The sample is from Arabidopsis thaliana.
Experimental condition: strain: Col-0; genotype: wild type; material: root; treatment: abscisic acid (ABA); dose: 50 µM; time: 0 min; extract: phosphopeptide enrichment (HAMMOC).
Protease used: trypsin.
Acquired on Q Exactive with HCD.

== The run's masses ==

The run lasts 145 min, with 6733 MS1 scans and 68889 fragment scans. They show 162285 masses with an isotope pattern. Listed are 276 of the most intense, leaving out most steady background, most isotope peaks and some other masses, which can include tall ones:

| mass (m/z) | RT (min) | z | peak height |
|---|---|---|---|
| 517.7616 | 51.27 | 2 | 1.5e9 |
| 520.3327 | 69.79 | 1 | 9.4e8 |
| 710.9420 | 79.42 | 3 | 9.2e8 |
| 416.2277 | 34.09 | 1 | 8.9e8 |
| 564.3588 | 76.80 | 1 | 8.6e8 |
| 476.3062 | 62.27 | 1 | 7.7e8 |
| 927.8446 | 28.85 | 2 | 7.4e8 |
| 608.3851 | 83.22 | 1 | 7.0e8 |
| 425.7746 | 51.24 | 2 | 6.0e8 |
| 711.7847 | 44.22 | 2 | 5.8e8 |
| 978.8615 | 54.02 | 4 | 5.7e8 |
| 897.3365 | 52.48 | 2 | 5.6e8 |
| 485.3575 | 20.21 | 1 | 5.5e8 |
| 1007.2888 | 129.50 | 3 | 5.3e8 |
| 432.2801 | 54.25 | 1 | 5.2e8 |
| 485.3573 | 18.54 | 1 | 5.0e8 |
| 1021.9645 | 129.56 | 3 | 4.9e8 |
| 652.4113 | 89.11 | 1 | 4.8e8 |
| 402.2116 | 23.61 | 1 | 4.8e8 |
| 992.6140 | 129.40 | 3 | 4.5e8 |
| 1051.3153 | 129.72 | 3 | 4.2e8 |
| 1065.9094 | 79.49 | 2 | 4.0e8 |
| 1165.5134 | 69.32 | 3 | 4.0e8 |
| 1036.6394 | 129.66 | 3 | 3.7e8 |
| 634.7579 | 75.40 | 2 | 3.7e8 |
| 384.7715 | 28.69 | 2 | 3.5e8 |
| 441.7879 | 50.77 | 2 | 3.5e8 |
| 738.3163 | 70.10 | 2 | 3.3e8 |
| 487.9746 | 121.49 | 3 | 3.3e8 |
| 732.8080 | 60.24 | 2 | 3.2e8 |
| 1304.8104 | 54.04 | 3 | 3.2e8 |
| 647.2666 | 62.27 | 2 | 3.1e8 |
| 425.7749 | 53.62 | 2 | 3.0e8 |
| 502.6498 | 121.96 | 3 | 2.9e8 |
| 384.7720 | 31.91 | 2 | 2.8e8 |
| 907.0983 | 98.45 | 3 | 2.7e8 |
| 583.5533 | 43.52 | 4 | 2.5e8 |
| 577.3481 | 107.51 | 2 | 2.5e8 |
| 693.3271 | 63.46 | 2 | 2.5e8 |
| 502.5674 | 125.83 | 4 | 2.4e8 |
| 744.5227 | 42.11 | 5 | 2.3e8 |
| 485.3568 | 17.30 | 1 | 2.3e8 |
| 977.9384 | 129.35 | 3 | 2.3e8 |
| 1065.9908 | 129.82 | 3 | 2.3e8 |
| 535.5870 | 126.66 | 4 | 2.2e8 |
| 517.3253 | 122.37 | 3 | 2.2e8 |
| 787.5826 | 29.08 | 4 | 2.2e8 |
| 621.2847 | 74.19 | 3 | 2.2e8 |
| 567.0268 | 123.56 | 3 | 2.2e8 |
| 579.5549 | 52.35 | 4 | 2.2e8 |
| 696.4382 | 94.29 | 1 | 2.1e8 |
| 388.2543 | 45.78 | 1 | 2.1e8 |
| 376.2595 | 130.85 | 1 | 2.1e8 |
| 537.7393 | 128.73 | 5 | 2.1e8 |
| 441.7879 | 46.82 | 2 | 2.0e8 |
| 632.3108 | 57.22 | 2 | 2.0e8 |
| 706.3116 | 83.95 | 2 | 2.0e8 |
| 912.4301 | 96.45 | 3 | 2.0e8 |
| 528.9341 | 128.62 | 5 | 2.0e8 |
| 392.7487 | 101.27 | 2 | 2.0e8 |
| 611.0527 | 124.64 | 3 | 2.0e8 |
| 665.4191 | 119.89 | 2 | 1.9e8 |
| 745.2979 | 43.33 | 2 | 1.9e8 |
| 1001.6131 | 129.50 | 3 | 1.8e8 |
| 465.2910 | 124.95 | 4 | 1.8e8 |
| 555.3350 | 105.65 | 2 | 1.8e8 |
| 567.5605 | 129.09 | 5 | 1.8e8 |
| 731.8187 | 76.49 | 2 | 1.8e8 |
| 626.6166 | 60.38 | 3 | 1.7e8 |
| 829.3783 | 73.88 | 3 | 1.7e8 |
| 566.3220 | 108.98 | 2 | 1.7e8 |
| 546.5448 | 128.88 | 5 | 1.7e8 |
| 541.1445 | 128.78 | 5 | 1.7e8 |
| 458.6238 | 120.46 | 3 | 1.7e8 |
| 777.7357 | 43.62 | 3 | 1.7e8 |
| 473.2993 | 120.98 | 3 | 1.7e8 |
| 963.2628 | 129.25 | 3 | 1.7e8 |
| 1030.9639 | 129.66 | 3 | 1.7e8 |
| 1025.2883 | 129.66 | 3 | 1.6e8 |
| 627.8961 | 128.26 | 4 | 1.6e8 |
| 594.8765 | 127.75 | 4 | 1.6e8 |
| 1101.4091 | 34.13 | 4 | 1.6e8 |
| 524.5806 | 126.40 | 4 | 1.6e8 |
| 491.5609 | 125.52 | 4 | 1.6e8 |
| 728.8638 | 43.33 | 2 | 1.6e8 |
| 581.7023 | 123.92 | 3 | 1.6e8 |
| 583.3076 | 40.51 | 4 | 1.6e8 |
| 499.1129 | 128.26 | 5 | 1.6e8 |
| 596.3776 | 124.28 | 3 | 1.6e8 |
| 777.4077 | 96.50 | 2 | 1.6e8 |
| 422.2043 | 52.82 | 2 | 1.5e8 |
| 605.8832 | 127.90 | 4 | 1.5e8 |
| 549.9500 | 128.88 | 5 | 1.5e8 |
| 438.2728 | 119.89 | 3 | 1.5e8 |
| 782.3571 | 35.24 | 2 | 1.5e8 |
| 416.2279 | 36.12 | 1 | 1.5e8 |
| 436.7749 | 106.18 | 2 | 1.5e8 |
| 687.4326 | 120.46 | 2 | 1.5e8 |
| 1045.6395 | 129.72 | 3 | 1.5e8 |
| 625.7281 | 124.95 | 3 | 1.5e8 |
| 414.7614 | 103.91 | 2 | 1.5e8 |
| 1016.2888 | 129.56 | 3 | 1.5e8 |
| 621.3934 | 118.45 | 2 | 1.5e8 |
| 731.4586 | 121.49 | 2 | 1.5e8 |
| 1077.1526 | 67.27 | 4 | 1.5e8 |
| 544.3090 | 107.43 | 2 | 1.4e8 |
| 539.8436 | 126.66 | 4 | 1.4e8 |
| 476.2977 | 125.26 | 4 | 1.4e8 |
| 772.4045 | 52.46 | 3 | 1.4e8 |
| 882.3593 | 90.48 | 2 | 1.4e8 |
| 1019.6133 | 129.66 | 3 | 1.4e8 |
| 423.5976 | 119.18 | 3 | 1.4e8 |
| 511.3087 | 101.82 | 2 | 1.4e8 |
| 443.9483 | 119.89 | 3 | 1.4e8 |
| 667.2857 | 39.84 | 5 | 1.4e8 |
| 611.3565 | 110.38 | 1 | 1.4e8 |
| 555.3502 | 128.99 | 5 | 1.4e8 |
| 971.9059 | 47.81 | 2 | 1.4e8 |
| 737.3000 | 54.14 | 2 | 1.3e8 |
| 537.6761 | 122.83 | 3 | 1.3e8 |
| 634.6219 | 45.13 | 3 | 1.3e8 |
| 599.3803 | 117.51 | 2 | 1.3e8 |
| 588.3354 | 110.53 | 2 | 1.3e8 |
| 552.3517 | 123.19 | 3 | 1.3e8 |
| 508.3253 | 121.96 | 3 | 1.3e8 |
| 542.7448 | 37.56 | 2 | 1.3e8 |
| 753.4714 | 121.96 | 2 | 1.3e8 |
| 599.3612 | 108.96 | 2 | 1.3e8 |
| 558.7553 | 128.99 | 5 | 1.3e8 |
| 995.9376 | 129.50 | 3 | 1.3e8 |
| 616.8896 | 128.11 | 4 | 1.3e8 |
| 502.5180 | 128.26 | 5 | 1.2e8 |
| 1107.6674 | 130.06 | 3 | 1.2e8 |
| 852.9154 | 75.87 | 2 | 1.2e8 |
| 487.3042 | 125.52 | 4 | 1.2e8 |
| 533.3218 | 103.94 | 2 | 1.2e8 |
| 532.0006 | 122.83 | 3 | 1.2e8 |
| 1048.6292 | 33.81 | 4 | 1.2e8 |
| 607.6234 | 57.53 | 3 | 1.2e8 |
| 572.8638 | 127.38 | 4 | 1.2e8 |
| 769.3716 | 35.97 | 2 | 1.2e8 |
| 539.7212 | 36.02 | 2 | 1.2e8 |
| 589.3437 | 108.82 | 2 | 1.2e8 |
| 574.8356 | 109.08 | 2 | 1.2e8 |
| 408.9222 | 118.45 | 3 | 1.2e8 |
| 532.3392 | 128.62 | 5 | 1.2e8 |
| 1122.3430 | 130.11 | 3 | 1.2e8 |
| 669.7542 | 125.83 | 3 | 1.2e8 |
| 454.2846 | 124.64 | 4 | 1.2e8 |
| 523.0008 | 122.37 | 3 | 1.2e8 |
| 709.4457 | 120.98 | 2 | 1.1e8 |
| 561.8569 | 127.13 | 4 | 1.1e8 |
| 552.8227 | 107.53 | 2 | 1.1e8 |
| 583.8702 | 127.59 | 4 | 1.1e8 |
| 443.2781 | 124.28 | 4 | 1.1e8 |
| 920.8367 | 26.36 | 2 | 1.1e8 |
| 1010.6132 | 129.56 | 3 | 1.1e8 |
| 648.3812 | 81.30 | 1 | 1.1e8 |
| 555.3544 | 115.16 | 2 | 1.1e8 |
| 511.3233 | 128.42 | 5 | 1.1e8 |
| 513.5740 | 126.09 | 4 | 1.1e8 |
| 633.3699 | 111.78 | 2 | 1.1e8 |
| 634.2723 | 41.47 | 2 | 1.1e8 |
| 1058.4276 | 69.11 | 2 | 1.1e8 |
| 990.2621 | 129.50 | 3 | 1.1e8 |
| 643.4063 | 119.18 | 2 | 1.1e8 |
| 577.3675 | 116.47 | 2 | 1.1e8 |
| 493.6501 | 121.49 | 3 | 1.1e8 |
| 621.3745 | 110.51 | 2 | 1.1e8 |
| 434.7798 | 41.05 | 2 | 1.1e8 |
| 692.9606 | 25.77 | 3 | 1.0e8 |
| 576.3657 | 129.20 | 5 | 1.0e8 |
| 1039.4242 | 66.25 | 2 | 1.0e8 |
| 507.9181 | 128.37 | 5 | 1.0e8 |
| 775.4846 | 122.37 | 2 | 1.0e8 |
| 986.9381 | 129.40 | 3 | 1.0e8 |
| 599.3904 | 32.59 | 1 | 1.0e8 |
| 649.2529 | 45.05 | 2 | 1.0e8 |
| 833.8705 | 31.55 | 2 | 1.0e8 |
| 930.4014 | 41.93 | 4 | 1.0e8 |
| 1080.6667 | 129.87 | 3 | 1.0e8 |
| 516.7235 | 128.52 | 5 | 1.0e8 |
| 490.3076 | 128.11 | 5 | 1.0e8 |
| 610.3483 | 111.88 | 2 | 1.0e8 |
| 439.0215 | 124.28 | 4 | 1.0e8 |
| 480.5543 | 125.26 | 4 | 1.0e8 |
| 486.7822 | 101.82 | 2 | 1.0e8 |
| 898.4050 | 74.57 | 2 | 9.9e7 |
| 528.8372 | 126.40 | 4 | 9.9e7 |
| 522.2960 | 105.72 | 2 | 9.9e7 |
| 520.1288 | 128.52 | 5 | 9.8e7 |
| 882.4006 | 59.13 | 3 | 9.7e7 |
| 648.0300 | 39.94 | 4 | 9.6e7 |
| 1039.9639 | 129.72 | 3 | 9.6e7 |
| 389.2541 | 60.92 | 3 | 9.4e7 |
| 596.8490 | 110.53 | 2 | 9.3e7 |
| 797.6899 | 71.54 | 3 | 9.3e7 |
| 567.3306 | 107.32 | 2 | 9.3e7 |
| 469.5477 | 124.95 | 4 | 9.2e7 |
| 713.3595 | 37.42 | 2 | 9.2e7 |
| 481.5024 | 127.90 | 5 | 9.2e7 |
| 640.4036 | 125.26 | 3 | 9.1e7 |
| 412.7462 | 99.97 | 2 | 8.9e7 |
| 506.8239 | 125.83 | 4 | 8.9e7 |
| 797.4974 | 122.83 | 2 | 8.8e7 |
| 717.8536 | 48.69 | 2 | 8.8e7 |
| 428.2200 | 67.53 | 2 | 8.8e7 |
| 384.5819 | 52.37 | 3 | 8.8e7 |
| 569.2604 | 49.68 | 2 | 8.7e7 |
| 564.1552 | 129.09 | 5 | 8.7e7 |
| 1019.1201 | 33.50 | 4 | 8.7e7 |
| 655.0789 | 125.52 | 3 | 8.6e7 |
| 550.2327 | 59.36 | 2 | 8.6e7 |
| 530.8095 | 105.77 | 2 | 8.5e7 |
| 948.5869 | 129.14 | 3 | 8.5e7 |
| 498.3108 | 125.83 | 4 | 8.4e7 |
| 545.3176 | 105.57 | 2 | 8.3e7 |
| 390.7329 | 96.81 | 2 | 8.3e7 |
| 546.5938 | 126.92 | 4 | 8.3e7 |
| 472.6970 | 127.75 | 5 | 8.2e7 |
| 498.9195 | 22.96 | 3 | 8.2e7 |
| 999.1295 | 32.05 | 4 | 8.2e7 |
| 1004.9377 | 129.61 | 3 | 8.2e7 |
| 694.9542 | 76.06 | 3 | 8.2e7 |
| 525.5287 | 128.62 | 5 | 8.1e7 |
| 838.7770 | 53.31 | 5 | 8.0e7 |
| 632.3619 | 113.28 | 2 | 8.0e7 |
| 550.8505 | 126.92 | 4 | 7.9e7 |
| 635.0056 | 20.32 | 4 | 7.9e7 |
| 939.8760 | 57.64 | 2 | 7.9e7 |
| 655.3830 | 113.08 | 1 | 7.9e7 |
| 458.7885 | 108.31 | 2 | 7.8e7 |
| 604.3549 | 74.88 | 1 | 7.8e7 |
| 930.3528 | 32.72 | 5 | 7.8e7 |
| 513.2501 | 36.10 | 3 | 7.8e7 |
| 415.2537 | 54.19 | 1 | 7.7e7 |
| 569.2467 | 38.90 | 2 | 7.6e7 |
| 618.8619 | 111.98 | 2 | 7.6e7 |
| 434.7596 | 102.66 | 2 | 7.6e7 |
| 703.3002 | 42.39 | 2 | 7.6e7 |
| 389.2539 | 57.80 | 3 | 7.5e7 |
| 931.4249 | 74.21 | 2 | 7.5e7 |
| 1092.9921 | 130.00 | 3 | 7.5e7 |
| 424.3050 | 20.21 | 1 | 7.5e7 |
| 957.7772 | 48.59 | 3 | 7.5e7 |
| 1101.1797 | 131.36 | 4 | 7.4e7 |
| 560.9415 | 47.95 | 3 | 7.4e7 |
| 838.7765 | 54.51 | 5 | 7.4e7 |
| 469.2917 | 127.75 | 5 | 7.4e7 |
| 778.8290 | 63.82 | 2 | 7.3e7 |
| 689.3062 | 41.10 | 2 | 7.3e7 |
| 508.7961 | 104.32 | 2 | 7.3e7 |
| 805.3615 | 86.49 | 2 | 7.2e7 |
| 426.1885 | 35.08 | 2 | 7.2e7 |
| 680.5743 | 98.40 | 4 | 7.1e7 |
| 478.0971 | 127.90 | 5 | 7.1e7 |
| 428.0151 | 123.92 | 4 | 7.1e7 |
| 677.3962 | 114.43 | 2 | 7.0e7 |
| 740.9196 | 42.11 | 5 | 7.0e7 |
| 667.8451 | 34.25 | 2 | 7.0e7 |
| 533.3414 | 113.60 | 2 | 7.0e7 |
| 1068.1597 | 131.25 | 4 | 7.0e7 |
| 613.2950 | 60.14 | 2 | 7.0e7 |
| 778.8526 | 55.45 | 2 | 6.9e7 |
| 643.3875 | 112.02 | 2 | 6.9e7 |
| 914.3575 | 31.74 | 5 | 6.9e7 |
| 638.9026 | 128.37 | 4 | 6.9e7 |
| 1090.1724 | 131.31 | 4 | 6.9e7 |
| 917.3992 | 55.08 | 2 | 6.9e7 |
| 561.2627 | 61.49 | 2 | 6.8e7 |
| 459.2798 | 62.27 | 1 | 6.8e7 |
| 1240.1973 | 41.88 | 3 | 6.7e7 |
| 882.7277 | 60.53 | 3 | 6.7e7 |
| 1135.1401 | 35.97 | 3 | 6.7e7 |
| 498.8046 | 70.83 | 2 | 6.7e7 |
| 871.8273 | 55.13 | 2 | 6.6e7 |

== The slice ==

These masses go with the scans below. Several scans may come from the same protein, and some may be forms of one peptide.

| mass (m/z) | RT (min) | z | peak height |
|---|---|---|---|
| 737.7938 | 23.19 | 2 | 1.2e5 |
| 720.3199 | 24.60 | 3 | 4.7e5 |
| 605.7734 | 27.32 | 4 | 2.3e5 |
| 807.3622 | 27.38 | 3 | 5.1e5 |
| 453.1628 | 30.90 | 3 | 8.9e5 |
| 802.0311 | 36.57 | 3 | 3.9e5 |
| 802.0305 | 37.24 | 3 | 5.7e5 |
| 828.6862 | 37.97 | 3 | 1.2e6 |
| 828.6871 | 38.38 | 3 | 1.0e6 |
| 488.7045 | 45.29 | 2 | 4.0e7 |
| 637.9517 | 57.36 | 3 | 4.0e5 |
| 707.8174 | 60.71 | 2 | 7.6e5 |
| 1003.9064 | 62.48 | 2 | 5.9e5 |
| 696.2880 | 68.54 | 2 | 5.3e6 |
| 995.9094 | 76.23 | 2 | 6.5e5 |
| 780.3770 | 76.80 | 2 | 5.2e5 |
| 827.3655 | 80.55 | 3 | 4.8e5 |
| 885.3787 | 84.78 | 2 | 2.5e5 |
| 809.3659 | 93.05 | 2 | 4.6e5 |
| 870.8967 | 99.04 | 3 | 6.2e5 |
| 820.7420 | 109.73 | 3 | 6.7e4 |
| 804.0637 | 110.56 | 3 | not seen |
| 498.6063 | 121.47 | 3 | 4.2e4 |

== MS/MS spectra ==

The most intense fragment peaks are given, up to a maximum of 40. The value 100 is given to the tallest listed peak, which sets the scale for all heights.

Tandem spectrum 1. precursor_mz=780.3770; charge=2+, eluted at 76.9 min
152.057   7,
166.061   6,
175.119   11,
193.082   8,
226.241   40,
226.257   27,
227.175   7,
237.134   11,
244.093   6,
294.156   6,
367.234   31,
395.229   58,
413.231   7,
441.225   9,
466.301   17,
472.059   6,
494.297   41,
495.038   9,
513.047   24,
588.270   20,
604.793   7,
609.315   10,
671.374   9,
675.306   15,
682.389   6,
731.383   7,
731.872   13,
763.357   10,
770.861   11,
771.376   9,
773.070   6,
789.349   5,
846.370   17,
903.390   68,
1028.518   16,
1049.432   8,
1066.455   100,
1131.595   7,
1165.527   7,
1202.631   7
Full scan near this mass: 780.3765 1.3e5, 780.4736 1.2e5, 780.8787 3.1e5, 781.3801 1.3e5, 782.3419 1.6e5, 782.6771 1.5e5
Peak identities:
ion	m/z
y(1)	175.119
internal LL	227.175
a(4)	367.234
b(4)	395.229
a(5)	466.301
b(5)	494.297
y(5)	588.270
y(6)	675.306
p-H2O++	771.376
y(7)	789.349
y(8)	846.370
y(9)	903.390
y(10)-NH3	1049.432
y(10)	1066.455
y(11)	1165.527
Match: (pyro)-QGLLVYGGNSPSNDR
Probability: 0.99
Source protein: thiohydroximate-O-sulfate sulfate/sulfur-lyase (nitrile-forming) (AT9943_LOCUS10409, A0A7G2EIY8)

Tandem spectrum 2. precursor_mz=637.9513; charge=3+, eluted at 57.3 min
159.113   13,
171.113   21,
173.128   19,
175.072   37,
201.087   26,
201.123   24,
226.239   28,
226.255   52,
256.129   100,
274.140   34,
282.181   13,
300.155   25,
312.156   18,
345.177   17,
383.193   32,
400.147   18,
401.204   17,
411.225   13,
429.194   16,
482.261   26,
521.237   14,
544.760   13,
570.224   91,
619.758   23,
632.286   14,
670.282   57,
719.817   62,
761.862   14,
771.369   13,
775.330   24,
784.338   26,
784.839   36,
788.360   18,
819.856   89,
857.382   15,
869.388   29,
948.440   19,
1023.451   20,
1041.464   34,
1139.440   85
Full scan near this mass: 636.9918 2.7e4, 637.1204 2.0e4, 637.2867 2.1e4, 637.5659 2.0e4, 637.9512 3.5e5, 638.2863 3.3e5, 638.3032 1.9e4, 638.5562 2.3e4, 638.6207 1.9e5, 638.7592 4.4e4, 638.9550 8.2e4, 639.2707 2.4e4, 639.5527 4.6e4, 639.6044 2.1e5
Peak identities:
ion	m/z
b(4)	345.177
y(9)++	619.758
p-NH3+++	632.286
y(10)++	670.282
y(12)-H2O++	775.330
y(12)++	784.338
y(12)++ isotope	784.839
Match: GTVSIDTT(ph)T(ph)PVDRHPR
Probability: 0.50
Competing matches: GTVSIDT(ph)TT(ph)PVDRHPR (0.05)
Positional isomers that this scan does not fully resolve.
Source protein: RNA-directed DNA polymerase (AXX17_At2g07550, A0A178VYS2), if the peptide is right

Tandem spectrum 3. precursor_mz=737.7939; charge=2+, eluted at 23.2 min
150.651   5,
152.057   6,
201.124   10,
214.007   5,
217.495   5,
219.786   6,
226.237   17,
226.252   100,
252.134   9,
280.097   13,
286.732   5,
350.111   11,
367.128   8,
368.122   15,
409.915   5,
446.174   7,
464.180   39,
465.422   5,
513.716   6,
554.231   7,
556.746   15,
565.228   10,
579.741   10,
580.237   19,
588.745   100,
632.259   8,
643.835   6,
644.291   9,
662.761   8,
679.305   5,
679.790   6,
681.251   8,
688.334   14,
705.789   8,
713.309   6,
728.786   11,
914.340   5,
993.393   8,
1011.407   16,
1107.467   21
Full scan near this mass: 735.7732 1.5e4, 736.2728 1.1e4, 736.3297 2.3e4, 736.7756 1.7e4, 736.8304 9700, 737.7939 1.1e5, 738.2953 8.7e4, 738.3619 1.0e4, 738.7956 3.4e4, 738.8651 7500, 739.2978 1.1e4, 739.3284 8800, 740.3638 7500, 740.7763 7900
Peak identities:
ion	m/z
b(2)	201.124
y(2)	280.097
b(3)-H2O	350.111
y(3)	367.128
b(3)	368.122
y(4)-H2O	446.174
y(4)	464.180
y(10)++	554.231
y(5)	565.228
y(11)-H3PO4++	588.745
y(12)-H3PO4++	632.259
internal PSDKDT	644.291
b(12)-H2O++	662.761
y(12)++	681.251
p-CH4SO++	705.789
p-H2O++	728.786
b(9)-H2O	993.393
b(9)	1011.407
y(10)	1107.467
Match: LSS(ph)PSDKDTPSM(ox)N
Probability: 0.99
Source protein: Filament-like plant protein 4 (FPP4, Q0WSY2)

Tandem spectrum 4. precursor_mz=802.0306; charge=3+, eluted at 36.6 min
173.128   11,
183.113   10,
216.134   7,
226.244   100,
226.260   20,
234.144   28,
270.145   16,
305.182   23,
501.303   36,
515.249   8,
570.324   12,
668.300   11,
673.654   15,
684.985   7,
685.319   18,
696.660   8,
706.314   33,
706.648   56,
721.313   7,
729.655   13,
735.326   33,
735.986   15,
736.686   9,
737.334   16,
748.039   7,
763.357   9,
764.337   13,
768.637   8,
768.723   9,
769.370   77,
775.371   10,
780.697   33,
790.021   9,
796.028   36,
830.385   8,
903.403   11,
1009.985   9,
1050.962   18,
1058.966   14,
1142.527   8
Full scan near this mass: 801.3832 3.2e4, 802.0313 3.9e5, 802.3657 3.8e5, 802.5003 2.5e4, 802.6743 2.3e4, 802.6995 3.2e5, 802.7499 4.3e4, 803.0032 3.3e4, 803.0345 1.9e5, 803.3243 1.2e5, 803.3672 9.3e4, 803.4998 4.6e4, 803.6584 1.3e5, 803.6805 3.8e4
Peak identities:
ion	m/z
a(2)	173.128
b(2)-H2O	183.113
y(2)-H2O	216.134
y(2)	234.144
b(3)-H2O	270.145
y(3)	305.182
y(5)	501.303
y(6)-H3PO4	570.324
y(6)	668.300
y(19)+++	706.314
y(19)+++ isotope	706.648
y(20)+++	735.326
y(21)+++	764.337
p-H3PO4+++	769.370
p-CH4SO+++	780.697
p-H2O+++	796.028
b(8)	830.385
b(17)-H3PO4++	903.403
y(19)-H3PO4++	1009.985
y(19)++	1058.966
y(10)	1142.527
Match: LSSPSDKDTPSM(ox)NTMKS(ph)PVASK
Probability: 0.80
Competing matches: LSSPSDKDTPSMNTM(ox)KS(ph)PVASK (0.10)
Positional isomers that this scan does not fully resolve.
Source protein: Filament-like plant protein 4 (FPP4, Q0WSY2)

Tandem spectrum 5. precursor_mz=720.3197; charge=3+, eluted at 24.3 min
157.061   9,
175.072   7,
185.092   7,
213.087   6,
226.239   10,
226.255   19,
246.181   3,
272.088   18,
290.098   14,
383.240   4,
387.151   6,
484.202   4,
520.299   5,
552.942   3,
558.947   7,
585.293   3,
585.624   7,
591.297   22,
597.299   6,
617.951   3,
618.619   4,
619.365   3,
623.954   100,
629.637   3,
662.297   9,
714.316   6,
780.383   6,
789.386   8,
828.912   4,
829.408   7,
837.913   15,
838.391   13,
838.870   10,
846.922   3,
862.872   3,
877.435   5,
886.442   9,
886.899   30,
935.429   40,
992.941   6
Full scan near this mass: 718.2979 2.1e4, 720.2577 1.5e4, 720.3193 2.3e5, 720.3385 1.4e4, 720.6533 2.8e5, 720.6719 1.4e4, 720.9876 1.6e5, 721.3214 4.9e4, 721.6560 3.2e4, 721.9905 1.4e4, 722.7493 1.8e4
Peak identities: nothing assigned
Match: unknown

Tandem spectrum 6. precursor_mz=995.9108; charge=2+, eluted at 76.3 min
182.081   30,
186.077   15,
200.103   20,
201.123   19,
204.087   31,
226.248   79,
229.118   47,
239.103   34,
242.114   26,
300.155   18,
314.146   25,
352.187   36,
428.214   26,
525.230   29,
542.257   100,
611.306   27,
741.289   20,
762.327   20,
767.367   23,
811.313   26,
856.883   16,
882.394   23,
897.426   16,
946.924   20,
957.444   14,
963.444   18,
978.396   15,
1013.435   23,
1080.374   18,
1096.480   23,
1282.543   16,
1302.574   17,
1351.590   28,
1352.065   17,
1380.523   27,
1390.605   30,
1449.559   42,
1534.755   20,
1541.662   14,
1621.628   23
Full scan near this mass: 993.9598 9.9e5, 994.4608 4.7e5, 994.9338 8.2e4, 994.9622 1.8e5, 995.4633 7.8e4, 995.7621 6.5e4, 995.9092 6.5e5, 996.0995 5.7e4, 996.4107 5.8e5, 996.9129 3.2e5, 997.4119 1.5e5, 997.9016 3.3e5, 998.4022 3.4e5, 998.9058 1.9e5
Peak identities:
ion	m/z
y(1)	182.081
internal AQ	200.103
a(2)	201.123
b(2)	229.118
y(2)	239.103
b(3)	300.155
internal AQN	314.146
y(3)	352.187
b(4)	428.214
b(5)-NH3	525.230
b(5)	542.257
y(6)	611.306
b(7)	767.367
b(8)	882.394
p-H3PO4++	946.924
b(9)	1013.435
b(10)-H3PO4	1096.480
b(12)-H3PO4	1282.543
y(13)-H3PO4	1351.590
b(12)	1380.523
y(13)	1449.559
b(15)-H3PO4	1541.662
b(15)-H2O	1621.628
Match: VEAQNPQDMT(ph)GETGTLGY
Probability: 0.95
Source protein: hypothetical protein (AT9943_LOCUS14375, A0A7G2EX61)

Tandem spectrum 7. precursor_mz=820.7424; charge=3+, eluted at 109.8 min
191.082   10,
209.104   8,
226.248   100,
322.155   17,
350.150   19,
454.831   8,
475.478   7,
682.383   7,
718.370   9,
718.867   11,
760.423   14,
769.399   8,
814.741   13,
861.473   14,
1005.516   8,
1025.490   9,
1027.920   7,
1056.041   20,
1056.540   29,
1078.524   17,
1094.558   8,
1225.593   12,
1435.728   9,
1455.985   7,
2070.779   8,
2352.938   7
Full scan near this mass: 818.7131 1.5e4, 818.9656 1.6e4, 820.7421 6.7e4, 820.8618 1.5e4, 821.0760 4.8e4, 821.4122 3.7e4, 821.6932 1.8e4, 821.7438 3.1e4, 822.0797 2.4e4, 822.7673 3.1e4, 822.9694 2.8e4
Peak identities:
ion	m/z
a(2)	322.155
b(2)	350.150
y(13)++	718.370
y(13)++ isotope	718.867
y(7)	760.423
p-H2O+++	814.741
y(8)	861.473
y(17)++	1005.516
b(7)	1025.490
y(18)++	1056.041
y(18)++ isotope	1056.540
y(10)	1078.524
y(11)	1225.593
y(13)	1435.728
Match: YWTM(ox)WKLPLFGC(cam)TDSAQVLK
Probability: 0.90
Source protein: Ribulose bisphosphate carboxylase small subunit 1A, chloroplastic (RBCS-1A, P10795) (or a close relative)

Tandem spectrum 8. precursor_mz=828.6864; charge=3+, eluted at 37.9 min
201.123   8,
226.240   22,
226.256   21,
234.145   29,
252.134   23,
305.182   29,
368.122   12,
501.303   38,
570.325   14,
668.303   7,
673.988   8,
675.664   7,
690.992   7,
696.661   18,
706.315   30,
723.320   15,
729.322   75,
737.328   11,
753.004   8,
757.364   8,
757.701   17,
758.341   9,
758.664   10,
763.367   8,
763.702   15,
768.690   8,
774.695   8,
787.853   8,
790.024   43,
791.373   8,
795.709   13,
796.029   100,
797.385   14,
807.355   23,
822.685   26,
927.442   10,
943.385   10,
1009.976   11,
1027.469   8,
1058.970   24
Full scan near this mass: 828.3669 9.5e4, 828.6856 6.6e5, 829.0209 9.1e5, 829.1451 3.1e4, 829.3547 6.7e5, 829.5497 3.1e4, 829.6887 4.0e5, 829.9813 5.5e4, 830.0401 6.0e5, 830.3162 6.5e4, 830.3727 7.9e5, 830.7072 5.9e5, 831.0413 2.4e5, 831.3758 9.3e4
Relative to scan 3, this peptide measures about 1009.46 Da heavier. The peaks in common include scan 3's b(2) and b(3). Shifted by that mass, divided by the ion's charge: scan 3's y(10)++ to 1058.970 (y(19)++ here).
Peak identities:
ion	m/z
b(2)	201.123
y(2)	234.145
y(3)	305.182
b(3)	368.122
y(5)	501.303
y(6)-H3PO4	570.325
y(6)	668.303
y(19)+++	706.315
y(13)++	737.328
y(14)++	787.853
p-H3PO4+++	796.029
p-CH4SO+++	807.355
p-H2O+++	822.685
y(8)	927.442
b(17)-H3PO4++	943.385
y(19)-H3PO4++	1009.976
y(19)++	1058.970
Match: LSS(ph)PSDKDTPSM(ox)NTMKS(ph)PVASK
Probability: 0.70
Competing matches: LSS(ph)PSDKDTPSMNTM(ox)KS(ph)PVASK (0.15)
Positional isomers that this scan does not fully resolve.
Source protein: Filament-like plant protein 4 (FPP4, Q0WSY2)

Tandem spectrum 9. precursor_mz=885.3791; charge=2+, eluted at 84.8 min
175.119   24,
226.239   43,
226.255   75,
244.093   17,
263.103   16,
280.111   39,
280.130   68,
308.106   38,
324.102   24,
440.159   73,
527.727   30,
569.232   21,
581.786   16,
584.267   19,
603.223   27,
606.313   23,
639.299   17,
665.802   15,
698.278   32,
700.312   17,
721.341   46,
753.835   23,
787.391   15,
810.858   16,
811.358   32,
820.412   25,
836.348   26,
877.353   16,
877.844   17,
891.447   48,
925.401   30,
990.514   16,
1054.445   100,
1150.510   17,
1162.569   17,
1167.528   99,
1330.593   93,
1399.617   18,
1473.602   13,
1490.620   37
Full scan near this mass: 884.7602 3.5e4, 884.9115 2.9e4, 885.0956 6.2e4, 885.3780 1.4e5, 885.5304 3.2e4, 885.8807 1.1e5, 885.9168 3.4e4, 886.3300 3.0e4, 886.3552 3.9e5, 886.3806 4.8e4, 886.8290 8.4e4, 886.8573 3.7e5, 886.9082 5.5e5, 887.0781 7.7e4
Peak identities:
ion	m/z
internal NE	244.093
y(2)-NH3	263.103
internal C(cam)F-CO	280.111
y(2)	280.130
internal C(cam)F	308.106
internal YC(cam)	324.102
y(3)	440.159
b(9)++	527.727
b(5)	569.232
b(10)++	584.267
y(4)	603.223
b(11)++	665.802
b(6)	698.278
b(7)	811.358
b(8)	925.401
b(9)	1054.445
b(10)-NH3	1150.510
b(10)	1167.528
b(11)	1330.593
b(12)-NH3	1473.602
b(12)	1490.620
Match: DSTHQELNELYC(cam)FN
Probability: 0.99
Source protein: thiohydroximate-O-sulfate sulfate/sulfur-lyase (nitrile-forming) (AT9943_LOCUS10409, A0A7G2EIY8)

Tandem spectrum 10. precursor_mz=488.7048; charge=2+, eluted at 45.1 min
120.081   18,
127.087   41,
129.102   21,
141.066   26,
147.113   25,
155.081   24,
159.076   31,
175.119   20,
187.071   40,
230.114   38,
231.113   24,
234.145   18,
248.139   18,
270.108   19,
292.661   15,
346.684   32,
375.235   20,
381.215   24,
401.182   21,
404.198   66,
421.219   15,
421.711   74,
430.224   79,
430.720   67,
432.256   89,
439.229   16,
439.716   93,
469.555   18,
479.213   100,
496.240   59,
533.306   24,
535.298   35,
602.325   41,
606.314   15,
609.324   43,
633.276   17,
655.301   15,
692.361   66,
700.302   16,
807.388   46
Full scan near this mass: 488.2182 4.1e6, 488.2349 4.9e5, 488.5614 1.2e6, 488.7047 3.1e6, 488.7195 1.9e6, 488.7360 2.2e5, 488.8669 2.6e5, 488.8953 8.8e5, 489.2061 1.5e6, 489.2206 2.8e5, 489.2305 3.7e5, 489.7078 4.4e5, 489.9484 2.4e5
Peak identities:
ion	m/z
immonium F	120.081
y(1)-H2O	129.102
y(1)	147.113
a(2)	159.076
b(2)	187.071
y(2)	234.145
b(3)-H3PO4	270.108
y(6)-H3PO4++	346.684
y(3)	381.215
y(7)-H3PO4++	404.198
p-H3PO4++	439.716
y(4)-NH3	479.213
y(4)	496.240
y(5)	609.324
y(6)-H3PO4	692.361
y(7)-H3PO4	807.388
Match: ADT(ph)LDFSK
Probability: 0.99
Source protein: hypothetical protein (AT9943_LOCUS14375, A0A7G2EX61)

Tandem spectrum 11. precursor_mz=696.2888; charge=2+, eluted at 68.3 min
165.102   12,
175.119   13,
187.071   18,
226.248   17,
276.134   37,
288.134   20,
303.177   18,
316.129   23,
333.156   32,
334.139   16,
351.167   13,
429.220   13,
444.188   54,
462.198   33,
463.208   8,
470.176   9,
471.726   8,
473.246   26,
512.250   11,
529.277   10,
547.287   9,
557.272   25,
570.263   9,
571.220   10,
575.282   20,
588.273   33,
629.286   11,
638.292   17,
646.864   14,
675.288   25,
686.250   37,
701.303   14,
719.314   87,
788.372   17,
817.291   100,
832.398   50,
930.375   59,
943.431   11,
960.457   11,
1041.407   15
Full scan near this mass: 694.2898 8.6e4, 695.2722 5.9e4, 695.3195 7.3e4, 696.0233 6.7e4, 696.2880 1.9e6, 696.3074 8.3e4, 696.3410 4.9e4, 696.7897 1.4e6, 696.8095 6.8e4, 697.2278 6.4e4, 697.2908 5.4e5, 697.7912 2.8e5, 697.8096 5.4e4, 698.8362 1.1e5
Peak identities:
ion	m/z
y(1)	175.119
b(2)	187.071
internal FQ	276.134
y(2)	303.177
b(3)-H2O	316.129
internal GFQ	333.156
b(3)	334.139
b(4)-H2O	444.188
b(4)	462.198
y(3)	470.176
y(4)-H3PO4	473.246
a(5)	547.287
b(5)-H2O	557.272
y(4)	571.220
b(5)	575.282
y(5)-H3PO4	588.273
y(5)	686.250
y(6)-H3PO4	719.314
y(6)	817.291
y(7)-H3PO4	832.398
y(7)	930.375
y(8)-H3PO4	960.457
y(8)-NH3	1041.407
Match: EGFQIMDTS(ph)QR
Probability: 0.98
Source protein: Calcium-dependent protein kinase 32 (CPK32, Q6NLQ6)

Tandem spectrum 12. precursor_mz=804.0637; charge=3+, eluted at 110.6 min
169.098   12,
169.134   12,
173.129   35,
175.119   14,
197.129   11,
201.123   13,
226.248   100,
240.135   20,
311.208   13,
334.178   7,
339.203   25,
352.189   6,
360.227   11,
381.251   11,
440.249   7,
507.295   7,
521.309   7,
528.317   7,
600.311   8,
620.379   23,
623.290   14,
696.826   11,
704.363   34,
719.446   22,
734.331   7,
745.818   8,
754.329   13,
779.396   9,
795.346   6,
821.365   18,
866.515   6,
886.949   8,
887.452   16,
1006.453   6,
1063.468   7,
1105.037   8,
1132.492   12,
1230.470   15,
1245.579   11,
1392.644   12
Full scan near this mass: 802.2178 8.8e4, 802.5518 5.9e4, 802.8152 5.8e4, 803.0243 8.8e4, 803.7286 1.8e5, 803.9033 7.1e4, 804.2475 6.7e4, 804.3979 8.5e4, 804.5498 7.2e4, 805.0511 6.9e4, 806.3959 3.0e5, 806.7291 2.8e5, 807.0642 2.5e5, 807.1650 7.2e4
Peak identities: nothing assigned
Match: no confident match

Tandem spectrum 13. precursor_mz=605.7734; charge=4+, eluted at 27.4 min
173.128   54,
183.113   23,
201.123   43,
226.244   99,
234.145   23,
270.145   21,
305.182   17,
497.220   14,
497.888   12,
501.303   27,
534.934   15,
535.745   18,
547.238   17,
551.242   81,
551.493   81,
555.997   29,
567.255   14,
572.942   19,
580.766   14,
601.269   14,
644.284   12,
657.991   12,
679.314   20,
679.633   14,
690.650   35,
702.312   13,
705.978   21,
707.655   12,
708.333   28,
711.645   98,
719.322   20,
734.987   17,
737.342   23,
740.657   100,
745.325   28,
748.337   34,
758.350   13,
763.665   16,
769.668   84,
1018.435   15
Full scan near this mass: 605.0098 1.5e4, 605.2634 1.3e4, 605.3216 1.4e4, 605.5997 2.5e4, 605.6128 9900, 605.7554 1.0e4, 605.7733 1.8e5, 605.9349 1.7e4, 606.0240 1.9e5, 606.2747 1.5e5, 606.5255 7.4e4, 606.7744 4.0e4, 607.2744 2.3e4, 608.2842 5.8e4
Peak identities:
ion	m/z
a(2)	173.128
b(2)-H2O	183.113
b(2)	201.123
y(2)	234.145
b(3)-H2O	270.145
y(3)	305.182
y(13)+++	497.220
y(5)	501.303
p-H2O++++	601.269
y(11)-H2O++	644.284
b(19)+++	705.978
y(19)+++	711.645
y(20)+++	740.657
y(13)++	745.325
y(21)+++	769.668
y(18)++	1018.435
Match: LSSPSDKDTPSM(ox)NTM(ox)KS(ph)PVASK
Probability: 0.70
Competing matches: LSSPSDKDTPS(ph)M(ox)NTM(ox)KSPVASK (0.10)
Positional isomers that this scan does not fully resolve.
Source protein: Filament-like plant protein 4 (FPP4, Q0WSY2), if the peptide is right

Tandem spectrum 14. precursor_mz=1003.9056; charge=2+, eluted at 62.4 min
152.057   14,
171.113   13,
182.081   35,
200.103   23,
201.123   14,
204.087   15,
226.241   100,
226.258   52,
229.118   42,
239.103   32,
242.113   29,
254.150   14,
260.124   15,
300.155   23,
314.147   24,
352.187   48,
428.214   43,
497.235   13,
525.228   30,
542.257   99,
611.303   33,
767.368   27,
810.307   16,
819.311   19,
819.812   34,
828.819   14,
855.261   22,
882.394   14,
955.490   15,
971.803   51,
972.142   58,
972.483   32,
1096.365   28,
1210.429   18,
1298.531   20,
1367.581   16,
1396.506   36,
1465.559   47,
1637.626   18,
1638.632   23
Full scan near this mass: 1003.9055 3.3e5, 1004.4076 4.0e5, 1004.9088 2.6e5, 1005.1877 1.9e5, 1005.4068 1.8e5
Against scan 6, this peptide measures about 15.99 Da heavier. Shared peaks include that scan's b(4), b(5), b(7), b(8), y(1), y(2), y(3) and y(6). Shifted by that mass: scan 6's b(12) to 1396.506, y(13) to 1465.559.
Peak identities:
ion	m/z
internal LG	171.113
y(1)	182.081
internal AQ	200.103
a(2)	201.123
b(2)	229.118
y(2)	239.103
internal TGT-H2O	242.113
internal TGT	260.124
b(3)	300.155
internal AQN	314.147
y(3)	352.187
b(4)	428.214
b(5)-NH3	525.228
b(5)	542.257
y(6)	611.303
b(7)	767.368
b(8)	882.394
b(12)-H3PO4	1298.531
y(13)-H3PO4	1367.581
b(12)	1396.506
y(13)	1465.559
b(15)-H2O	1637.626
b(15)-H2O isotope	1638.632
Match: VEAQNPQDM(ox)T(ph)GETGTLGY
Probability: 0.98
Source protein: hypothetical protein (AT9943_LOCUS14375, A0A7G2EX61)

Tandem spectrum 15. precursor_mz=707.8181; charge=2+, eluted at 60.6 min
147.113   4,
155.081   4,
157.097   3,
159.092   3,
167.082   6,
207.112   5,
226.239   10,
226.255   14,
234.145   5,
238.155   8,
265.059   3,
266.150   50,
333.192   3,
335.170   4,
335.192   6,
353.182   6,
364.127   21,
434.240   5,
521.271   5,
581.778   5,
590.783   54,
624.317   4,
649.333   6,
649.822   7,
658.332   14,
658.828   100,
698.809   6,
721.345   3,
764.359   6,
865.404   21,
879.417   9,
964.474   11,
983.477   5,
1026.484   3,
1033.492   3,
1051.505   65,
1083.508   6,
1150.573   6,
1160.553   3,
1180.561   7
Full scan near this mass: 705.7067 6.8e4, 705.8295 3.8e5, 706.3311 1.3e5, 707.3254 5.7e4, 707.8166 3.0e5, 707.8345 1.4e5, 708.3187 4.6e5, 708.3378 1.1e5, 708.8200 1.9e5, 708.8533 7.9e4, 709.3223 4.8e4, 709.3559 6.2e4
Peak identities:
ion	m/z
y(1)	147.113
immonium W	159.092
b(2)-H3PO4	167.082
y(2)	234.145
b(2)	265.059
b(3)-H3PO4	266.150
y(3)	335.192
b(4)-H3PO4	353.182
b(3)	364.127
y(4)	521.271
y(11)++	624.317
y(5)	649.333
p-H3PO4++	658.828
p-H2O++	698.809
y(6)	764.359
y(7)	865.404
y(8)	964.474
y(9)-H2O	1033.492
y(9)	1051.505
b(10)-H3PO4	1083.508
y(10)	1150.573
Match: S(ph)PVSVTDQWTSK
Probability: 0.99
Source protein: LEAF RUST 10 DISEASE-RESISTANCE LOCUS RECEPTOR-LIKE PROTEIN KINASE-like 1.1 (LRK10L-1.1, Q9C6K9)

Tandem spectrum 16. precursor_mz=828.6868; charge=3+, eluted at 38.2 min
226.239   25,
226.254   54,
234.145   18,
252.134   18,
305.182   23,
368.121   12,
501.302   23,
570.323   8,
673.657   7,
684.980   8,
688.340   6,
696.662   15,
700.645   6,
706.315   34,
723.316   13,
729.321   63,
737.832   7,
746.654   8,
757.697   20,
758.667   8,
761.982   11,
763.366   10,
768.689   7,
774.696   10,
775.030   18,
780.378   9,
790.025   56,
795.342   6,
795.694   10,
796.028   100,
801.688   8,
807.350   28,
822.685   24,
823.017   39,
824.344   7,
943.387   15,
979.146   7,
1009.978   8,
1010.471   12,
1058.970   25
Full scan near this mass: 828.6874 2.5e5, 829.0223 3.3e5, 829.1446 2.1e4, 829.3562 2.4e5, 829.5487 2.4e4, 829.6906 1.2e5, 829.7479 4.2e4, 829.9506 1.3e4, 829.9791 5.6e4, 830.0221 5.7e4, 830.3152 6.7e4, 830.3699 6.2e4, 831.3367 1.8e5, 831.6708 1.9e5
Peak identities:
ion	m/z
y(2)	234.145
y(3)	305.182
b(3)	368.121
y(5)	501.302
y(6)-H3PO4	570.323
y(13)-H3PO4++	688.340
y(19)+++	706.315
y(20)+++	761.982
p-H3PO4+++	796.028
p-CH4SO+++	807.350
p-H2O+++	822.685
p-NH3+++	823.017
b(17)-H3PO4++	943.387
y(19)-H3PO4++	1009.978
b(10)-H3PO4	1010.471
y(19)++	1058.970
Match: LSS(ph)PSDKDTPSM(ox)NTMKS(ph)PVASK
Probability: 0.40
Competing matches: LSS(ph)PSDKDTPSMNTM(ox)KS(ph)PVASK (0.35); LS(ph)SPSDKDTPSMNTM(ox)KS(ph)PVASK (0.05)
Positional isomers that this scan does not fully resolve.
Source protein: Filament-like plant protein 4 (FPP4, Q0WSY2)

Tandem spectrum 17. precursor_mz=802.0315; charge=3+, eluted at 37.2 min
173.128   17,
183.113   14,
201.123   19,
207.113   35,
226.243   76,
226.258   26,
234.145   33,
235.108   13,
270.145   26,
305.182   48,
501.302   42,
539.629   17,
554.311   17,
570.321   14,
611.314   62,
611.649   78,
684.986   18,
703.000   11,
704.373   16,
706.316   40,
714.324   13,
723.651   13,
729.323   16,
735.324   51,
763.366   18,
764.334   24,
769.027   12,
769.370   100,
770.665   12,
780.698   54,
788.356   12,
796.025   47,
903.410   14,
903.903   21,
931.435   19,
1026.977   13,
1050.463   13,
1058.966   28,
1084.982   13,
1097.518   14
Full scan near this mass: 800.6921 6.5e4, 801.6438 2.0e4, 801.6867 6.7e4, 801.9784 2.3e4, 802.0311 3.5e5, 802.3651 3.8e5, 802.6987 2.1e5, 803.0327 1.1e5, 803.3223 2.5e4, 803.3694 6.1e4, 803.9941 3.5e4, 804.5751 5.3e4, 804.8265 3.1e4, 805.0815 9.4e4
Peak identities:
ion	m/z
a(2)	173.128
b(2)-H2O	183.113
b(2)	201.123
y(2)	234.145
b(3)-H2O	270.145
y(3)	305.182
y(5)	501.302
y(6)-H3PO4	570.321
y(19)+++	706.316
y(20)+++	735.324
y(21)+++	764.334
p-H3PO4+++	769.370
p-CH4SO+++	780.698
p-H2O+++	796.025
b(17)-H3PO4++	903.410
b(9)	931.435
b(19)++	1050.463
y(19)++	1058.966
b(11)-H2O	1097.518
Match: LSSPSDKDTPSMNTM(ox)KS(ph)PVASK
Probability: 0.45
Competing matches: LSSPSDKDTPSM(ox)NTMKS(ph)PVASK (0.45)
Positional isomers that this scan does not fully resolve.
Source protein: Filament-like plant protein 4 (FPP4, Q0WSY2)

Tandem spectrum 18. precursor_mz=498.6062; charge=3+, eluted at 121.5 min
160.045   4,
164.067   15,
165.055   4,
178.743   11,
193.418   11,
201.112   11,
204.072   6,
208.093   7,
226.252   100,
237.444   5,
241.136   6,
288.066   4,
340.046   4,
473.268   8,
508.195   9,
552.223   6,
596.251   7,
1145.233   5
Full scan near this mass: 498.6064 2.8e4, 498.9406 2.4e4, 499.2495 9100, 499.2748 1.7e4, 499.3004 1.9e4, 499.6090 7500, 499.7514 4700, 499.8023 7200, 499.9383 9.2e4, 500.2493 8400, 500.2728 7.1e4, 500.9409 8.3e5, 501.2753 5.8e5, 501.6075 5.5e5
Peak identities: nothing assigned
Match: no peptide assigned

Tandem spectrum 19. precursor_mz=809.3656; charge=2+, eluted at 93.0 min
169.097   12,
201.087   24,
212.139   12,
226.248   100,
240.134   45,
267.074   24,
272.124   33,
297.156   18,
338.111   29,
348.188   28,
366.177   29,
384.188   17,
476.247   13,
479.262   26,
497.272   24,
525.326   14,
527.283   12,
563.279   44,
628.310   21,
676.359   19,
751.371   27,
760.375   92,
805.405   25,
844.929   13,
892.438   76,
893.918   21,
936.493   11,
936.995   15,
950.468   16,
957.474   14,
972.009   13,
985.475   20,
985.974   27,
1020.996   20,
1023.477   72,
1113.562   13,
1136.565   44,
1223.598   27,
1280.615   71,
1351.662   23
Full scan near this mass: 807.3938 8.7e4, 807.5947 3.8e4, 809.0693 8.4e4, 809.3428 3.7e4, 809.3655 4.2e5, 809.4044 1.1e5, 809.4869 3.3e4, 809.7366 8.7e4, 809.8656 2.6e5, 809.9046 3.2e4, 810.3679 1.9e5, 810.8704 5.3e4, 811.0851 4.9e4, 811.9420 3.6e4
Peak identities:
ion	m/z
b(2)-H3PO4	169.097
b(3)-H3PO4	240.134
b(2)	267.074
b(4)-H3PO4	297.156
b(3)	338.111
y(3)	348.188
b(5)-H3PO4	384.188
y(4)	476.247
b(6)-H3PO4	497.272
y(5)	563.279
b(7)-H3PO4	628.310
y(6)	676.359
p-H3PO4++	760.375
y(7)	805.405
y(8)	892.438
b(10)-H3PO4	957.474
y(9)	1023.477
y(10)	1136.565
y(11)	1223.598
y(12)	1280.615
y(13)	1351.662
Match: S(ph)VAGSLMSELSQSNK
Probability: 0.99
Source protein: Filament-like plant protein 4 (FPP4, Q0WSY2)

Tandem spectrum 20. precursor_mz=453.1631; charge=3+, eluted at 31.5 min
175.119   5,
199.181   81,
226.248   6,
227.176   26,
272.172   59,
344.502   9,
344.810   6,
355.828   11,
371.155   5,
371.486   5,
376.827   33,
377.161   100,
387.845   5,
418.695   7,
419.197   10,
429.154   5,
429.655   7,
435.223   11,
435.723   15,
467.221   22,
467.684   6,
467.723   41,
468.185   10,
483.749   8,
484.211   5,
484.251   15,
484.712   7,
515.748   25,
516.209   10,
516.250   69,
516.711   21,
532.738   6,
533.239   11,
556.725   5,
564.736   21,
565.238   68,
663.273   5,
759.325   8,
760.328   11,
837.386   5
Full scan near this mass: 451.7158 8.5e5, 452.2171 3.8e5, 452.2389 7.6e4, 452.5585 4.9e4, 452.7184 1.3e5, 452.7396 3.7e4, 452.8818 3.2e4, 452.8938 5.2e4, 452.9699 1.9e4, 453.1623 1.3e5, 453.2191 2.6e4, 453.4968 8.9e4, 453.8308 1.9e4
Peak identities: nothing assigned
Match: unassigned

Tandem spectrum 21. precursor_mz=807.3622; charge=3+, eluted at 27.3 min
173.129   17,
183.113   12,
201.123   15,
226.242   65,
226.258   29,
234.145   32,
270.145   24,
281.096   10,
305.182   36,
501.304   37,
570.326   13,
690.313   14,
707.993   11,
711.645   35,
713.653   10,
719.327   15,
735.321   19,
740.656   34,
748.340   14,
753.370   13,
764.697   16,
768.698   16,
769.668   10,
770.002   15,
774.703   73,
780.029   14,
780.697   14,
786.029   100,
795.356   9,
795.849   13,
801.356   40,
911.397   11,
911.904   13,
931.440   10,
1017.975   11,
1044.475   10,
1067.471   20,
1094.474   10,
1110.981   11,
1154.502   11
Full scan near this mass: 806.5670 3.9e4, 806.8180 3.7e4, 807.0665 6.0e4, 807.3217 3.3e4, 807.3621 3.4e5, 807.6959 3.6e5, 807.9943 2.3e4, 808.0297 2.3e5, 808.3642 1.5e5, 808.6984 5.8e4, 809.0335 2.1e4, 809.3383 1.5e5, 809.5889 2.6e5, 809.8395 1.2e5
Peak identities:
ion	m/z
a(2)	173.129
b(2)-H2O	183.113
b(2)	201.123
y(2)	234.145
b(3)-H2O	270.145
y(3)	305.182
y(5)	501.304
y(6)-H3PO4	570.326
y(19)+++	711.645
y(20)+++	740.656
y(21)+++	769.668
y(21)+++ isotope	770.002
p-H3PO4+++	774.703
p-CH4SO+++	786.029
y(14)++	795.849
p-H2O+++	801.356
b(17)-H3PO4++	911.397
b(17)-H3PO4++ isotope	911.904
b(9)	931.440
y(19)-H3PO4++	1017.975
y(9)	1044.475
Match: LSSPSDKDTPSM(ox)NTM(ox)KS(ph)PVASK
Probability: 0.85
Source protein: Filament-like plant protein 4 (FPP4, Q0WSY2)

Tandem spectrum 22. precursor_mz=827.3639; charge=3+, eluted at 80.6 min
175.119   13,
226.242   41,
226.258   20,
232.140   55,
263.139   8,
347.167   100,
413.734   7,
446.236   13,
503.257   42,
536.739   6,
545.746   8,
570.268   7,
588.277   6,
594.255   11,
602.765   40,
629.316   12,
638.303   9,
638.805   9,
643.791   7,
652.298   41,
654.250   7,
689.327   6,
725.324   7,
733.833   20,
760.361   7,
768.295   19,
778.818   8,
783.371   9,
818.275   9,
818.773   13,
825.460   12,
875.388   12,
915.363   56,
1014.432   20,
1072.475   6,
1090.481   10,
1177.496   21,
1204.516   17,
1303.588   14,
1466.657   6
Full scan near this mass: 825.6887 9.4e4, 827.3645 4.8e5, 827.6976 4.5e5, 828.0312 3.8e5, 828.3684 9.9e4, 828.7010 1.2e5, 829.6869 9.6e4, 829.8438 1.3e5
Peak identities:
ion	m/z
y(1)	175.119
y(2)	232.140
internal VY	263.139
y(3)	347.167
y(4)	446.236
y(5)	503.257
b(10)-H2O++	536.739
b(10)++	545.746
b(5)-H2O	570.268
b(5)	588.277
b(11)-NH3++	594.255
b(11)++	602.765
b(12)-NH3++	643.791
b(12)++	652.298
y(6)	654.250
b(6)	689.327
b(13)-NH3++	725.324
b(13)++	733.833
b(7)	760.361
y(8)	768.295
b(14)++	783.371
b(8)	875.388
y(9)	915.363
y(10)	1014.432
b(10)-H2O	1072.475
b(10)	1090.481
y(11)	1177.496
b(11)	1204.516
b(12)	1303.588
b(13)	1466.657
Match: SYHSITADSQNVYVFGGC(triox)GVDGR
Probability: 0.90
Source protein: thiohydroximate-O-sulfate sulfate/sulfur-lyase (nitrile-forming) (AT9943_LOCUS10409, A0A7G2EIY8)

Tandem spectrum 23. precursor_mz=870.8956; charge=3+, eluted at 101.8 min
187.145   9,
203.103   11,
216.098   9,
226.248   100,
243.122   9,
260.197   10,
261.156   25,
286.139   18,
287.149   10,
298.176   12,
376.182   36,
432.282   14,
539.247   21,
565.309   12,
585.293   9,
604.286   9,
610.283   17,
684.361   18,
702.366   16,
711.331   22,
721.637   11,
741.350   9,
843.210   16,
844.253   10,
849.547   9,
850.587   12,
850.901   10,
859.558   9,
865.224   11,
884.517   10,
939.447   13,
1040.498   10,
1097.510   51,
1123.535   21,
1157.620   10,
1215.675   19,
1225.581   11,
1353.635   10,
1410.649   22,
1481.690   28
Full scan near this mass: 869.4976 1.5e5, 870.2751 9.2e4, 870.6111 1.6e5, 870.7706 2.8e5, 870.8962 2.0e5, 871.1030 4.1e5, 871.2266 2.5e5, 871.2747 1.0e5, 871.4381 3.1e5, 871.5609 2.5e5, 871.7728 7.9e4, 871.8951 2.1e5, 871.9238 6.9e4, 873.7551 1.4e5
Peak identities: nothing assigned
Match: no confident match

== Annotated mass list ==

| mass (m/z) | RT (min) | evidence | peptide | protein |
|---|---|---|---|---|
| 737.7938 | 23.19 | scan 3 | LSS(ph)PSDKDTPSM(ox)N | FPP4 |
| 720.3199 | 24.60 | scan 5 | not assigned | - |
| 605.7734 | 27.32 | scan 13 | LSSPSDKDTPSM(ox)NTM(ox)KS(ph)PVASK (uncertain) | FPP4, if the peptide is right |
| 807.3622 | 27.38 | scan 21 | LSSPSDKDTPSM(ox)NTM(ox)KS(ph)PVASK | FPP4 |
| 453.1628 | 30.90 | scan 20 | not assigned | - |
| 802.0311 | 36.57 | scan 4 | LSSPSDKDTPSM(ox)NTMKS(ph)PVASK (site uncertain) | FPP4 |
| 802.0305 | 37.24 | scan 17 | LSSPSDKDTPSMNTM(ox)KS(ph)PVASK (site uncertain) | FPP4 |
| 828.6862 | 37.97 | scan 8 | LSS(ph)PSDKDTPSM(ox)NTMKS(ph)PVASK (site uncertain) | FPP4 |
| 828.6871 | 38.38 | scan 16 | LSS(ph)PSDKDTPSM(ox)NTMKS(ph)PVASK (site uncertain) | FPP4 |
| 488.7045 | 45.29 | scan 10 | ADT(ph)LDFSK | hypothetical protein (A0A7G2EX61) |
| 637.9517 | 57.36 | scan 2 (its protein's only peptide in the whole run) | GTVSIDTT(ph)T(ph)PVDRHPR (uncertain) | RNA-directed DNA polymerase (A0A178VYS2), if the peptide is right (rests on one peptide) |
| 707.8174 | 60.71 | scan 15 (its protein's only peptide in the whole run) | S(ph)PVSVTDQWTSK | LRK10L-1.1 (rests on one peptide) |
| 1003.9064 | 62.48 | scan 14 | VEAQNPQDM(ox)T(ph)GETGTLGY | hypothetical protein (A0A7G2EX61) |
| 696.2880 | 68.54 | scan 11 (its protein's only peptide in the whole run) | EGFQIMDTS(ph)QR | CPK32 (rests on one peptide) |
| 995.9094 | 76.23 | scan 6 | VEAQNPQDMT(ph)GETGTLGY | hypothetical protein (A0A7G2EX61) |
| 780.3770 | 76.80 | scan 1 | (pyro)-QGLLVYGGNSPSNDR | thiohydroximate-O-sulfate sulfate/sulfur-lyase (nitrile-forming) (A0A7G2EIY8) |
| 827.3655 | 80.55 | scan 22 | SYHSITADSQNVYVFGGC(triox)GVDGR | thiohydroximate-O-sulfate sulfate/sulfur-lyase (nitrile-forming) (A0A7G2EIY8) |
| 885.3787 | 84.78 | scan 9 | DSTHQELNELYC(cam)FN | thiohydroximate-O-sulfate sulfate/sulfur-lyase (nitrile-forming) (A0A7G2EIY8) |
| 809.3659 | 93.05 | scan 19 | S(ph)VAGSLMSELSQSNK | FPP4 |
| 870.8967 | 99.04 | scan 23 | not assigned | - |
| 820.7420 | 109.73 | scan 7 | YWTM(ox)WKLPLFGC(cam)TDSAQVLK | RBCS-1A (or a close relative) |
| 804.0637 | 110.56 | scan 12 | not assigned | - |
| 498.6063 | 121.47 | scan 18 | not assigned | - |

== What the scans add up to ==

- Scans 1, 9 and 22: 3 peptides of thiohydroximate-O-sulfate sulfate/sulfur-lyase (nitrile-forming) (AT9943_LOCUS10409, A0A7G2EIY8). These scans cover residues 94-107, 127-149 and 301-315 of its 329 residues.
- Scans 3, 4, 8, 16, 17, 19 and 21: 3 peptides of Filament-like plant protein 4 (FPP4, Q0WSY2). These scans cover residues 444-458 and 928-949 of its 982 residues. Scan 13 may belong here too.
- Scans 6, 10 and 14: 2 peptides of hypothetical protein (AT9943_LOCUS14375, A0A7G2EX61). These scans cover residues 39-46 and 257-274 of its 748 residues.